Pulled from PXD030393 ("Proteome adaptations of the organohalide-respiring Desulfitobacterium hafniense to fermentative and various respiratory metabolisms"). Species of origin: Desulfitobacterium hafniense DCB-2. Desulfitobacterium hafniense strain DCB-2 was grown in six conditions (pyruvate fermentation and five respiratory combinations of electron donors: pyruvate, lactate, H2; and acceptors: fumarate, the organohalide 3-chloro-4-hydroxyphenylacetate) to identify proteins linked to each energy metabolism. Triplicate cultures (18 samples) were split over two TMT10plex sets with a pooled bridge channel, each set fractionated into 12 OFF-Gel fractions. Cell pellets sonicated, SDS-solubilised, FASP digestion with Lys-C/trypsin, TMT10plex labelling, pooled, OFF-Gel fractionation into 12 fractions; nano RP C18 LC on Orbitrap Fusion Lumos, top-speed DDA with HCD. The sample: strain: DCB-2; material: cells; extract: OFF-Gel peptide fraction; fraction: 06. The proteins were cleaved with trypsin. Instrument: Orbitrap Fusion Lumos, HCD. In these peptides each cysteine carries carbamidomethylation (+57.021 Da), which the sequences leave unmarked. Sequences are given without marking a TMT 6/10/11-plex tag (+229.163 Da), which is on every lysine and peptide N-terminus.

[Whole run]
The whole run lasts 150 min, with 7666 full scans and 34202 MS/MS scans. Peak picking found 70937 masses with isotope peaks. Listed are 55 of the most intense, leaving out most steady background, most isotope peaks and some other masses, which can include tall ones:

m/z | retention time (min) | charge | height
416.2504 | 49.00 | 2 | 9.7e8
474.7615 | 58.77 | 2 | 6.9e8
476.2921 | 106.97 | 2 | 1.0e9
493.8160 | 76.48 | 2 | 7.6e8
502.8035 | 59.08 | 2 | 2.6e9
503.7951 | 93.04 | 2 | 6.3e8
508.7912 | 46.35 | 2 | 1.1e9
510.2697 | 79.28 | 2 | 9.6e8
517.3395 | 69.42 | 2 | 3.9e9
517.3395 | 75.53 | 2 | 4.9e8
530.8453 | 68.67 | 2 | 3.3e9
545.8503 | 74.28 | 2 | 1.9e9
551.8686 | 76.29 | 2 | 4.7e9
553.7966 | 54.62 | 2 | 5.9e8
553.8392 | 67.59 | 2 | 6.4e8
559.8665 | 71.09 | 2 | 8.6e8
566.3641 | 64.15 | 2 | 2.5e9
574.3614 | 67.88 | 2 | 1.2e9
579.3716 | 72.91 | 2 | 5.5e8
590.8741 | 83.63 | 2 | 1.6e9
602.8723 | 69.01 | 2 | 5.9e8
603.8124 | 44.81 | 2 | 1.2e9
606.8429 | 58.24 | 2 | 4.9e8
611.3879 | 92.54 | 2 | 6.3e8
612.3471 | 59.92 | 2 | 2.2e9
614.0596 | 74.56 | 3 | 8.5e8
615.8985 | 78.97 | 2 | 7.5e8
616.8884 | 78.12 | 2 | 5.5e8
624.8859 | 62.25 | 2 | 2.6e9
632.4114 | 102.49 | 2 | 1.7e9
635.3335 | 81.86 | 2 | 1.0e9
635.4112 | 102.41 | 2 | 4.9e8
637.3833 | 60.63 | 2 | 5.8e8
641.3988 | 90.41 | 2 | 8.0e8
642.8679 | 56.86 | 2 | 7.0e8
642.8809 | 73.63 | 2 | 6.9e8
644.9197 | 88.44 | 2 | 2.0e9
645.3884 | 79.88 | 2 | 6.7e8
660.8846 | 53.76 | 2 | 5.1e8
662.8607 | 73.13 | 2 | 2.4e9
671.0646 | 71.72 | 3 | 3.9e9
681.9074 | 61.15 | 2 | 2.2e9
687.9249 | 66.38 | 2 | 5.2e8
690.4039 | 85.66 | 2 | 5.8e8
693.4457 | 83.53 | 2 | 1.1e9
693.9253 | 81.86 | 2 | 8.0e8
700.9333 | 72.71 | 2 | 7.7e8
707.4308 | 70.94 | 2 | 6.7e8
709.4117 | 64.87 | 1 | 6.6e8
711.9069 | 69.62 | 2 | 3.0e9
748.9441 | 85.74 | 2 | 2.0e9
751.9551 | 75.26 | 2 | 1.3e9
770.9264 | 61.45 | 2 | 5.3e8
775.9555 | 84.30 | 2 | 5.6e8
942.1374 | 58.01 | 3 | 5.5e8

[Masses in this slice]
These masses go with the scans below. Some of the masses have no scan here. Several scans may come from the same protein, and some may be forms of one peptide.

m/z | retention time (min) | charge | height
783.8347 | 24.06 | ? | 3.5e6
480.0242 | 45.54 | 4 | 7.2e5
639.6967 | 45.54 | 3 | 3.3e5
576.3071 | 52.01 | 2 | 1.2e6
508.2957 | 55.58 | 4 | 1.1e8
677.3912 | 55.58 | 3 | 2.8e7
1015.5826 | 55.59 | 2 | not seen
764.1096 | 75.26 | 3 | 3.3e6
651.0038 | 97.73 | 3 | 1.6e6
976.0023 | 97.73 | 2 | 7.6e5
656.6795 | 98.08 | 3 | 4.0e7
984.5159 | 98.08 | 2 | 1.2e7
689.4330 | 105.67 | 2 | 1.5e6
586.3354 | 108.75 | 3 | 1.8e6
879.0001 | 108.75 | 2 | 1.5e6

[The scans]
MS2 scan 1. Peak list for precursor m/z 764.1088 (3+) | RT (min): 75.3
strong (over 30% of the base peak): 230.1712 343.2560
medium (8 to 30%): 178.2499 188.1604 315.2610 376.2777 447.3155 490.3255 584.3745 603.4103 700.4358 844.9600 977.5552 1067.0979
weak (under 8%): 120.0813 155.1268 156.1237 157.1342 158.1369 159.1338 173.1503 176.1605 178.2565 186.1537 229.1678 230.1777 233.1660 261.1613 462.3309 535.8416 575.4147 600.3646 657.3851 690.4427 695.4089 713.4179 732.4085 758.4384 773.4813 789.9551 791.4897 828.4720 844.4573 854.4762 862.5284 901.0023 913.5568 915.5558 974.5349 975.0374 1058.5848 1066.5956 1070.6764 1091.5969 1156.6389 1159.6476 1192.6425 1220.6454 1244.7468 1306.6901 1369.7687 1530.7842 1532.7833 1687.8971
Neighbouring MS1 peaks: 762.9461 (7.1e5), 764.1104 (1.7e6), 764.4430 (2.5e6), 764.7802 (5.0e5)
First choice: IFISTADNEKEHAK
Probability: 99%
Fragment annotation:
376.2777: y(1)
447.3155: y(2)
584.3745: y(3)
713.4179: y(4)
1070.6764: y(5)
535.8416: y(5) 2+
600.3646: y(6) 2+
657.3851: y(7) 2+
1687.8971: y(11)
844.4573: y(11) 2+
901.0023: y(12) 2+
974.5349: y(13) 2+
343.2560: b(1)
490.3255: b(2)
603.4103: b(3)
690.4427: b(4)
791.4897: b(5)
862.5284: b(6)
977.5552: b(7)
1091.5969: b(8)
1220.6454: b(9)
695.4089: y(4)-H2O
773.4813: b(5)-H2O
315.2610: a(1)
462.3309: a(2)
575.4147: a(3)
1192.6425: a(9)
758.4384: p-NH3 3+
233.1660: int. FI-CO
261.1613: int. FI
120.0813: imm. F
230.1712: intact tag
844.9600: y(11) 2+ 13C
975.0374: y(13) 2+ 13C

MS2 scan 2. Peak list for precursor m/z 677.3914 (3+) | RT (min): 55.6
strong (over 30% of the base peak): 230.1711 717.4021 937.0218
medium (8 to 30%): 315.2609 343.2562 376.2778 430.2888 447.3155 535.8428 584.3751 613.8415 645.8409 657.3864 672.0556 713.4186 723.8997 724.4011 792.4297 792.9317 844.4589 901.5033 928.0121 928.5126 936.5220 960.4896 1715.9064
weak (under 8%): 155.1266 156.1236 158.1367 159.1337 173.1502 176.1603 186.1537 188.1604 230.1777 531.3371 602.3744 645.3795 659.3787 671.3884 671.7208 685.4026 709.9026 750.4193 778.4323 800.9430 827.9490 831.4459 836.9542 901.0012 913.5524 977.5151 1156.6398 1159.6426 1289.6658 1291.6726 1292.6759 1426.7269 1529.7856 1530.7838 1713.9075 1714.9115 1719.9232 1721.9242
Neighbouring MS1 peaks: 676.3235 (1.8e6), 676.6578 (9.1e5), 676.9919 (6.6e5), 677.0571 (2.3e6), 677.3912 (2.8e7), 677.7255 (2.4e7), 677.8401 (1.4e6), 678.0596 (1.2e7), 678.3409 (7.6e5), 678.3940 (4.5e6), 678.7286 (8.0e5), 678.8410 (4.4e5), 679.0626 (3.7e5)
Relative to scan 1, the neutral mass is about 260.15 Da lighter. Recurring here: scan 1's b(1), y(1), y(2), y(3), y(4), y(5) 2+, y(7) 2+ and y(11) 2+. Moved by the same mass: that scan's b(4) to 430.2888 (b(2) here), b(5) to 531.3371 (b(3) here), b(6) to 602.3744 (b(4) here), b(7) to 717.4021 (b(5) here), b(8) to 831.4459 (b(6) here).
First choice: ISTADNEKEHAK
Probability: 99%
Fragment annotation:
376.2778: y(1)
447.3155: y(2)
584.3751: y(3)
713.4186: y(4)
535.8428: y(5) 2+
657.3864: y(7) 2+
750.4193: y(9) 2+
800.9430: y(10) 2+
844.4589: y(11) 2+
343.2562: b(1)
430.2888: b(2)
531.3371: b(3)
602.3744: b(4)
717.4021: b(5)
831.4459: b(6)
960.4896: b(7)
659.3787: b(8) 2+
723.8997: b(9) 2+
792.4297: b(10) 2+
827.9490: b(11) 2+
315.2609: a(1)
671.3884: p-H2O 3+
671.7208: p-NH3 3+
230.1711: intact tag
672.0556: p-NH3 3+ 13C
724.4011: b(9) 2+ 13C
792.9317: b(10) 2+ 13C

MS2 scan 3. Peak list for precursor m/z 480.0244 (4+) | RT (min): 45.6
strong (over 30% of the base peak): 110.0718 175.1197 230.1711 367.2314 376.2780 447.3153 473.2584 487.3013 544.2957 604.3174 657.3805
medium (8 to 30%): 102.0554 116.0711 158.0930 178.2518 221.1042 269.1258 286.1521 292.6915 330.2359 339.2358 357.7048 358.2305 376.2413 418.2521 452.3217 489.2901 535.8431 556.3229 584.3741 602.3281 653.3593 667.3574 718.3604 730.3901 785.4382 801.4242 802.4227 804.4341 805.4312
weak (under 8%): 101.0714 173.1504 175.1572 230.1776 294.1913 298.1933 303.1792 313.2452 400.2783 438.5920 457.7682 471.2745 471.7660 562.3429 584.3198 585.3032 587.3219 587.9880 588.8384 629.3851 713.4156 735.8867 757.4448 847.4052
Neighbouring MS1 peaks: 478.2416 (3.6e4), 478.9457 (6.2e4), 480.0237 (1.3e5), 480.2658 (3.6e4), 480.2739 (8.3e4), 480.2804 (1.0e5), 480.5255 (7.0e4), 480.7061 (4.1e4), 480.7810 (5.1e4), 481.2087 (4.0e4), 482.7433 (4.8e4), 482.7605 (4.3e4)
Relative to scan 2, this peptide measures about 113.08 Da lighter. Shared peaks include scan 2's y(1), y(2), y(3), y(4), y(5) 2+ and y(7) 2+. Moved by the same mass: that scan's b(3) to 418.2521 (b(2) here), b(4) to 489.2901 (b(3) here), b(5) to 604.3174 (b(4) here), b(6) to 718.3604 (b(5) here), b(7) to 847.4052 (b(6) here).
First choice: STADNEKEHAK
Probability: 99%
Fragment annotation:
376.2780: y(1)
447.3153: y(2)
584.3741: y(3)
292.6915: y(3) 2+
713.4156: y(4)
535.8431: y(5) 2+
657.3805: y(7) 2+
438.5920: y(7) 3+
418.2521: b(2)
489.2901: b(3)
604.3174: b(4)
718.3604: b(5)
847.4052: b(6)
667.3574: b(8) 2+
735.8867: b(9) 2+
471.2745: b(3)-H2O
102.0554: imm. E
110.0718: imm. H
230.1711: intact tag

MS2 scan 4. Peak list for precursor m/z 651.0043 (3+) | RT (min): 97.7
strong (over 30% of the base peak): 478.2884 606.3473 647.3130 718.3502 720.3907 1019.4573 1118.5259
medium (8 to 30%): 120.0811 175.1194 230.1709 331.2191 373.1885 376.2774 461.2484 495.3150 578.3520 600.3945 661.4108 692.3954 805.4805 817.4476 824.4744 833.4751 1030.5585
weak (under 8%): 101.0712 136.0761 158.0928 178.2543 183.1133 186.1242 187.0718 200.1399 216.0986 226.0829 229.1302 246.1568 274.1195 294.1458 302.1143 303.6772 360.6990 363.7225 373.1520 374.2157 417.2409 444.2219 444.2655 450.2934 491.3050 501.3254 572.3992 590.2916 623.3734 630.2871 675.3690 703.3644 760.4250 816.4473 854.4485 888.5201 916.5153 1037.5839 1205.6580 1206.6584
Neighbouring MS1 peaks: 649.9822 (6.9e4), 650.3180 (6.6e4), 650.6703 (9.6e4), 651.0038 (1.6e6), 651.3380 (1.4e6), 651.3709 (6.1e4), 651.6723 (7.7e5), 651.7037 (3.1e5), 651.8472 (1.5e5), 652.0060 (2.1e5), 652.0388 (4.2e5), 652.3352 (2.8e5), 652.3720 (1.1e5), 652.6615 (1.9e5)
First choice: TFQNLVN[Ammonia-loss]GFAGESQAR
Probability: 70%
Fragment annotation:
175.1194: y(1)
246.1568: y(2)
374.2157: y(3)
461.2484: y(4)
590.2916: y(5)
647.3130: y(6)
718.3502: y(7)
1019.4573: y(10)
1118.5259: y(11)
331.2191: b(1)
478.2884: b(2)
606.3473: b(3)
720.3907: b(4)
833.4751: b(5)
158.0928: y(1)-NH3
229.1302: y(2)-NH3
444.2219: y(4)-NH3
630.2871: y(6)-NH3
703.3644: b(4)-NH3
816.4473: b(5)-NH3
450.2934: a(2)
578.3520: a(3)
692.3954: a(4)
805.4805: a(5)
187.0718: int. GE
216.0986: int. SQ
302.1143: int. N[Ammonia-loss]GF
373.1520: int. N[Ammonia-loss]GFA
101.0712: imm. Q
120.0811: imm. F
230.1709: intact tag

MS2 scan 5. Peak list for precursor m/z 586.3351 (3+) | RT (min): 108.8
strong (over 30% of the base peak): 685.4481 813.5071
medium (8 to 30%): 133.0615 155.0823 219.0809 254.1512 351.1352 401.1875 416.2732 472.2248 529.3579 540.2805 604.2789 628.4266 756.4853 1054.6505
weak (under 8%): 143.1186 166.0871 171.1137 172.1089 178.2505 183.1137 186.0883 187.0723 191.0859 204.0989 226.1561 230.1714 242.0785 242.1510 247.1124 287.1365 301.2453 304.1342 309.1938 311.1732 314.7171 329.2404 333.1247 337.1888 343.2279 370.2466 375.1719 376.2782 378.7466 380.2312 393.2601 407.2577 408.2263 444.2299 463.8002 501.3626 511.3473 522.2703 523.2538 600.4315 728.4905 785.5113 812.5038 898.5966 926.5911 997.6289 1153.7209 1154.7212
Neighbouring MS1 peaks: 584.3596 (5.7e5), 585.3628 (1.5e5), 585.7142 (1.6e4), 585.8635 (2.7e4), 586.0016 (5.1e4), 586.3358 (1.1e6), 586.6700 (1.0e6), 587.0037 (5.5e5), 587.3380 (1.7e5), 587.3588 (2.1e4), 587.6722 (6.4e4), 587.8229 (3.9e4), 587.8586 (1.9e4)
First choice: VSIVGAGIAGVPGVM[Oxidation]AN
Probability: 95%
Fragment annotation:
133.0615: y(1)
204.0989: y(2)
351.1352: y(3)
604.2789: y(6)
329.2404: b(1)
416.2732: b(2)
529.3579: b(3)
628.4266: b(4)
685.4481: b(5)
756.4853: b(6)
813.5071: b(7)
926.5911: b(8)
997.6289: b(9)
1054.6505: b(10)
1153.7209: b(11)
186.0883: y(2)-H2O
187.0723: y(2)-NH3
287.1365: y(3)-CH4SO
333.1247: y(3)-H2O
540.2805: y(6)-CH4SO
511.3473: b(3)-H2O
301.2453: a(1)
501.3626: a(3)
600.4315: a(4)
728.4905: a(6)
785.5113: a(7)
898.5966: a(8)
143.1186: int. GI-CO
155.0823: int. PG
171.1137: int. GI
191.0859: int. M[Oxidation]A-CO
219.0809: int. M[Oxidation]A
242.1510: int. AGI
247.1124: int. VM[Oxidation]
254.1512: int. GVP
304.1342: int. GVM[Oxidation]
311.1732: int. GVPG
375.1719: int. GVM[Oxidation]A
401.1875: int. PGVM[Oxidation]
472.2248: int. PGVM[Oxidation]A
230.1714: intact tag
1154.7212: b(11) 13C

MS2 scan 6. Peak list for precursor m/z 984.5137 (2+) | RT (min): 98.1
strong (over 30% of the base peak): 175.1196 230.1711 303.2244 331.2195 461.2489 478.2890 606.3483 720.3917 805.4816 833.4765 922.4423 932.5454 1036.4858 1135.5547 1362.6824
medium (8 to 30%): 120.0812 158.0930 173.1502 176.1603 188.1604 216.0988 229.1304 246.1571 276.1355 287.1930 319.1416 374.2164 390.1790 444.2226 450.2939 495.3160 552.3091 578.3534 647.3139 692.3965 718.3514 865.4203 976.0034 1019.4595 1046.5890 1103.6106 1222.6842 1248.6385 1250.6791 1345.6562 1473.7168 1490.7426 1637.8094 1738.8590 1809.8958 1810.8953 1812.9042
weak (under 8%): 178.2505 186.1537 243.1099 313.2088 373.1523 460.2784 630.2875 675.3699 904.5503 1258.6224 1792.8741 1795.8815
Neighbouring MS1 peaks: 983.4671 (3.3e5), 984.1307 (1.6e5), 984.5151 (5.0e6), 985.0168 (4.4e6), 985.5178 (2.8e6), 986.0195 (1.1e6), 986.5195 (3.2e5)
First choice: TFQNLVNGFAGESQAR
Probability: 99%
Fragment annotation:
175.1196: y(1)
246.1571: y(2)
374.2164: y(3)
461.2489: y(4)
647.3139: y(6)
718.3514: y(7)
865.4203: y(8)
922.4423: y(9)
1036.4858: y(10)
1135.5547: y(11)
1248.6385: y(12)
1362.6824: y(13)
1490.7426: y(14)
1637.8094: y(15)
331.2195: b(1)
478.2890: b(2)
606.3483: b(3)
720.3917: b(4)
833.4765: b(5)
932.5454: b(6)
1046.5890: b(7)
1103.6106: b(8)
1250.6791: b(9)
158.0930: y(1)-NH3
229.1304: y(2)-NH3
444.2226: y(4)-NH3
630.2875: y(6)-NH3
1019.4595: y(10)-NH3
1345.6562: y(13)-NH3
1473.7168: y(14)-NH3
460.2784: b(2)-H2O
303.2244: a(1)
450.2939: a(2)
578.3534: a(3)
692.3965: a(4)
805.4816: a(5)
904.5503: a(6)
1222.6842: a(9)
976.0034: p-NH3 2+
216.0988: int. SQ
243.1099: int. QN
276.1355: int. FQ
319.1416: int. NGF
390.1790: int. FQN
120.0812: imm. F
230.1711: intact tag

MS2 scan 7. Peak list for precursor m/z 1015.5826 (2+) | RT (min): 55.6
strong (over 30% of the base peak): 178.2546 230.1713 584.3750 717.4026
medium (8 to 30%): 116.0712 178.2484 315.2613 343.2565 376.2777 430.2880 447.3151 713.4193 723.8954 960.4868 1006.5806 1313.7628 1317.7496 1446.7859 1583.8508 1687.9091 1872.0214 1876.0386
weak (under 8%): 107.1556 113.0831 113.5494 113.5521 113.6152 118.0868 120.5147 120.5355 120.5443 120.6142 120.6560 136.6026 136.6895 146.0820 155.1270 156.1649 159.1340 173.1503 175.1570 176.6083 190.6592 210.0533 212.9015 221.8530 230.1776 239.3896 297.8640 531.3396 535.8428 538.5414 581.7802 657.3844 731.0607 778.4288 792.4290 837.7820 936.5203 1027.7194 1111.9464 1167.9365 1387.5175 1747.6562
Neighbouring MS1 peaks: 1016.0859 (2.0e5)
The same neutral mass as scan 2, in a different charge state and at about the same time. The peaks in common include scan 2's b(7), b(9) 2+, b(10) 2+, y(1), y(2), y(3), y(4) and y(7) 2+.
First choice: ISTADNEKEHAK
Probability: 99%
Fragment annotation:
376.2777: y(1)
447.3151: y(2)
584.3750: y(3)
713.4193: y(4)
1313.7628: y(7)
657.3844: y(7) 2+
1687.9091: y(11)
343.2565: b(1)
430.2880: b(2)
531.3396: b(3)
717.4026: b(5)
960.4868: b(7)
1317.7496: b(8)
1446.7859: b(9)
723.8954: b(9) 2+
1583.8508: b(10)
792.4290: b(10) 2+
315.2613: a(1)
1006.5806: p-H2O 2+
230.1713: intact tag

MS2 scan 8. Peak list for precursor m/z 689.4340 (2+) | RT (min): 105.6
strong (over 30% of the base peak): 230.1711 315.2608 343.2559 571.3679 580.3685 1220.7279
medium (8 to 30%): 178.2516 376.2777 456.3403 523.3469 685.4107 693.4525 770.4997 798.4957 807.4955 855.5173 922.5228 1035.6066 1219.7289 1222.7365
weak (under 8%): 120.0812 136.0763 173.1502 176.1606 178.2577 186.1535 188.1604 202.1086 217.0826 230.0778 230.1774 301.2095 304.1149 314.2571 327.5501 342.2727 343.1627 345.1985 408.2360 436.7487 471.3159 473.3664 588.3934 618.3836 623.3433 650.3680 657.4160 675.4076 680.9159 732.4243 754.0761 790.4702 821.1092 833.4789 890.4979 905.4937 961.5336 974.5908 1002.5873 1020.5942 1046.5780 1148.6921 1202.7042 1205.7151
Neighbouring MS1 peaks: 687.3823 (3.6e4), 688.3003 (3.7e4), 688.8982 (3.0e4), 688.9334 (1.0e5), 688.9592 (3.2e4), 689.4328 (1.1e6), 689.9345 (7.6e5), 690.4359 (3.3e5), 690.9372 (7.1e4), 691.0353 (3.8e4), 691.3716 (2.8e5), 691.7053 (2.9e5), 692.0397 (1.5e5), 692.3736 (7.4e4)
First choice: ILDNLGFK
Probability: 99%
Fragment annotation:
376.2777: y(1)
523.3469: y(2)
580.3685: y(3)
693.4525: y(4)
807.4955: y(5)
922.5228: y(6)
1035.6066: y(7)
343.2559: b(1)
456.3403: b(2)
571.3679: b(3)
685.4107: b(4)
798.4957: b(5)
855.5173: b(6)
1002.5873: b(7)
790.4702: y(5)-NH3
905.4937: y(6)-NH3
315.2608: a(1)
657.4160: a(4)
770.4997: a(5)
974.5908: a(7)
680.9159: p-NH3 2+
230.0778: int. DN
343.1627: int. LDN
120.0812: imm. F
230.1711: intact tag

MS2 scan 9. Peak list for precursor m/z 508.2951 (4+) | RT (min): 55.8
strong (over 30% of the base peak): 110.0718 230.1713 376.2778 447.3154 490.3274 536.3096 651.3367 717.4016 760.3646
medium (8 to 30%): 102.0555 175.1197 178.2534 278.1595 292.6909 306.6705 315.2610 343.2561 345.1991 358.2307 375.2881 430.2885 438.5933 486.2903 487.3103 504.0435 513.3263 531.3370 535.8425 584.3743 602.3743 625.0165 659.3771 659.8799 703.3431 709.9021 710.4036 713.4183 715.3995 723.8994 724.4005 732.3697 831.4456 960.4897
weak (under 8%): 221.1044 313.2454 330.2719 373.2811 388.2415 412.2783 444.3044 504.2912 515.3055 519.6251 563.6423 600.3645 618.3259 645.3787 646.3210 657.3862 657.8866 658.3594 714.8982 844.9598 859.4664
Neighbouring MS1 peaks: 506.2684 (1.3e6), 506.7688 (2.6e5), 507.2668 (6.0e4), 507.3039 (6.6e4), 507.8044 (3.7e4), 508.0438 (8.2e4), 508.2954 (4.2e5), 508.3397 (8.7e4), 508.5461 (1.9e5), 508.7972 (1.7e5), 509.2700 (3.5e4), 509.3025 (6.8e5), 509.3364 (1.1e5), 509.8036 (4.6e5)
The same neutral mass as scan 7, in a different charge state and at about the same time. Shared peaks include that scan's b(5), b(7), b(9) 2+, y(1), y(2), y(3), y(4) and y(7) 2+.
First choice: ISTADNEKEHAK
Probability: 99%
Fragment annotation:
376.2778: y(1)
447.3154: y(2)
584.3743: y(3)
292.6909: y(3) 2+
713.4183: y(4)
535.8425: y(5) 2+
600.3645: y(6) 2+
657.3862: y(7) 2+
438.5933: y(7) 3+
714.8982: y(8) 2+
343.2561: b(1)
430.2885: b(2)
531.3370: b(3)
602.3743: b(4)
717.4016: b(5)
831.4456: b(6)
960.4897: b(7)
659.3771: b(8) 2+
723.8994: b(9) 2+
412.2783: b(2)-H2O
513.3263: b(3)-H2O
315.2610: a(1)
504.0435: p-NH3 4+
487.3103: int. EK
102.0555: imm. E
110.0718: imm. H
230.1713: intact tag
504.2912: p-NH3 4+ 13C
657.8866: y(7) 2+ 13C
659.8799: b(8) 2+ 13C
715.3995: y(8) 2+ 13C
724.4005: b(9) 2+ 13C

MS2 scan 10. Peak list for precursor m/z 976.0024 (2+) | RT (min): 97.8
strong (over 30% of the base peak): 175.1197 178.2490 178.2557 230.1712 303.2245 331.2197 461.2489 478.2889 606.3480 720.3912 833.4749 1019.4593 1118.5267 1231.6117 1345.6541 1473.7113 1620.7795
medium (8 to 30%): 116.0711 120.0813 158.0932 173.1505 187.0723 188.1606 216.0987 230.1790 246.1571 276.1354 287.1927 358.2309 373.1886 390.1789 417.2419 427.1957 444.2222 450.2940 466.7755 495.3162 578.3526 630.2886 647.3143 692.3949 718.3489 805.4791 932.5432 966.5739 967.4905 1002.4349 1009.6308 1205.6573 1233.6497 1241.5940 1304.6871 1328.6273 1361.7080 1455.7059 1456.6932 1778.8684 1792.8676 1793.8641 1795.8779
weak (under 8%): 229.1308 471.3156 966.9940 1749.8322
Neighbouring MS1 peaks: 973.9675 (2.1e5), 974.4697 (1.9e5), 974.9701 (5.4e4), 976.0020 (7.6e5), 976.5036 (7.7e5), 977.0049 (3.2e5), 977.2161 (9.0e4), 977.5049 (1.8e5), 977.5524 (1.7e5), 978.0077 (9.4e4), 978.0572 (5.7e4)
Against scan 6, the neutral mass is about 17.02 Da lighter. Recurring here: scan 6's b(4), b(5), b(6), y(1), y(2), y(4), y(6) and y(7). Shifted by that mass: that scan's b(9) to 1233.6497, y(10) to 1019.4593, y(11) to 1118.5267, y(12) to 1231.6117, y(13) to 1345.6541.
First choice: TFQNLVN[Ammonia-loss]GFAGESQAR
Probability: 70%
Fragment annotation:
175.1197: y(1)
246.1571: y(2)
461.2489: y(4)
647.3143: y(6)
718.3489: y(7)
1019.4593: y(10)
1118.5267: y(11)
1231.6117: y(12)
1345.6541: y(13)
1473.7113: y(14)
1620.7795: y(15)
331.2197: b(1)
478.2889: b(2)
606.3480: b(3)
720.3912: b(4)
833.4749: b(5)
932.5432: b(6)
1233.6497: b(9)
1304.6871: b(10)
1361.7080: b(11)
158.0932: y(1)-NH3
229.1308: y(2)-NH3
444.2222: y(4)-NH3
630.2886: y(6)-NH3
1002.4349: y(10)-NH3
1328.6273: y(13)-NH3
1455.7059: y(14)-H2O
1456.6932: y(14)-NH3
303.2245: a(1)
450.2940: a(2)
578.3526: a(3)
692.3949: a(4)
805.4791: a(5)
1205.6573: a(9)
966.9940: p-H2O 2+
967.4905: p-NH3 2+
187.0723: int. GE
216.0987: int. SQ
276.1354: int. FQ
390.1789: int. FQN
120.0813: imm. F
230.1712: intact tag

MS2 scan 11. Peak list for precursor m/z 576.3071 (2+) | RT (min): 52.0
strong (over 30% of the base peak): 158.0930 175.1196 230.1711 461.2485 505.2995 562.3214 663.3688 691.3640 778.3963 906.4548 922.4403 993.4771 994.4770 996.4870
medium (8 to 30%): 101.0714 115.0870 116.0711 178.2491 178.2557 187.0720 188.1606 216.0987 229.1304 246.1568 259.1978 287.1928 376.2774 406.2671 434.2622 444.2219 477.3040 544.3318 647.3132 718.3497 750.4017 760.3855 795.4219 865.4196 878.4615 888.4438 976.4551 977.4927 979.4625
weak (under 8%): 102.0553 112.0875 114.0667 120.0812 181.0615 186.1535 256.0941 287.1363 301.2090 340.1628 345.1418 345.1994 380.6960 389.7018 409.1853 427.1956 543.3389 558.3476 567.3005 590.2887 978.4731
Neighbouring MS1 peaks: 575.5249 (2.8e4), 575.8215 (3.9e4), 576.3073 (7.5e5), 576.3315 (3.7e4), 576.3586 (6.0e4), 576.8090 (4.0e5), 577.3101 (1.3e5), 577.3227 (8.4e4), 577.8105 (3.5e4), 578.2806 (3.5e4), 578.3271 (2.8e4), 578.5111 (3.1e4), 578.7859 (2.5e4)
Against scan 6, the neutral mass is about 816.41 Da lighter. Recurring here: scan 6's y(1), y(2), y(4), y(6), y(7) and y(8). Shifted by that mass: scan 6's b(8) to 287.1928 (b(1) here), b(9) to 434.2622 (b(2) here).
First choice: GFAGESQAR
Probability: 99%
Fragment annotation:
175.1196: y(1)
246.1568: y(2)
461.2485: y(4)
590.2887: y(5)
647.3132: y(6)
718.3497: y(7)
865.4196: y(8)
287.1928: b(1)
434.2622: b(2)
505.2995: b(3)
562.3214: b(4)
691.3640: b(5)
778.3963: b(6)
906.4548: b(7)
977.4927: b(8)
158.0930: y(1)-NH3
229.1304: y(2)-NH3
444.2219: y(4)-NH3
287.1363: y(5)-NH3 2+
760.3855: b(6)-H2O
888.4438: b(7)-H2O
259.1978: a(1)
406.2671: a(2)
477.3040: a(3)
663.3688: a(5)
750.4017: a(6)
878.4615: a(7)
567.3005: p-H2O 2+
187.0720: int. GE
216.0987: int. SQ
345.1418: int. ESQ
101.0714: imm. Q
102.0553: imm. E
112.0875: imm. R-NH3
120.0812: imm. F
230.1711: intact tag

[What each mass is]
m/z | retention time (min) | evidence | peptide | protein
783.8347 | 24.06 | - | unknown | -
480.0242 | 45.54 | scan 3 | STADNEKEHAK | Rubrerythrin (B8G1S6)
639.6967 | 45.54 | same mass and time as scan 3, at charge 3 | STADNEKEHAK | Rubrerythrin (B8G1S6)
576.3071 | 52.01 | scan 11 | GFAGESQAR | Rubrerythrin (B8G1S6)
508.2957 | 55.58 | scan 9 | ISTADNEKEHAK | Rubrerythrin (B8G1S6)
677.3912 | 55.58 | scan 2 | ISTADNEKEHAK | Rubrerythrin (B8G1S6)
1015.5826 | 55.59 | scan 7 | ISTADNEKEHAK | Rubrerythrin (B8G1S6)
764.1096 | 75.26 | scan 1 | IFISTADNEKEHAK | Rubrerythrin (B8G1S6)
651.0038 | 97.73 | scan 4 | TFQNLVN[Ammonia-loss]GFAGESQAR (uncertain) | Rubrerythrin (B8G1S6), if the peptide is right
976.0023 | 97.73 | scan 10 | TFQNLVN[Ammonia-loss]GFAGESQAR (uncertain) | Rubrerythrin (B8G1S6), if the peptide is right
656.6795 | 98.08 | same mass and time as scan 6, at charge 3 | TFQNLVNGFAGESQAR | Rubrerythrin (B8G1S6)
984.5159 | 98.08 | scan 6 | TFQNLVNGFAGESQAR | Rubrerythrin (B8G1S6)
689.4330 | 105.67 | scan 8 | ILDNLGFK | Aspartokinase (B8FQY9)
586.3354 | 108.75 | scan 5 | VSIVGAGIAGVPGVM[Oxidation]AN | Aspartokinase (B8FQY9)
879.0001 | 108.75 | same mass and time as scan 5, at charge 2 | VSIVGAGIAGVPGVM[Oxidation]AN | Aspartokinase (B8FQY9)

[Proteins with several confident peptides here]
- Scans 1, 2, 3, 6, 7, 9 and 11: 5 peptides of Rubrerythrin (Dhaf_0382, B8G1S6). These scans cover residues 8-23 and 44-57 of its 194 residues. Scans 4 and 10 may belong here too.
- Scans 5 and 8: 2 peptides of Aspartokinase (Dhaf_3659, B8FQY9). These scans cover residues 329-336 and 346-362 of its 409 residues.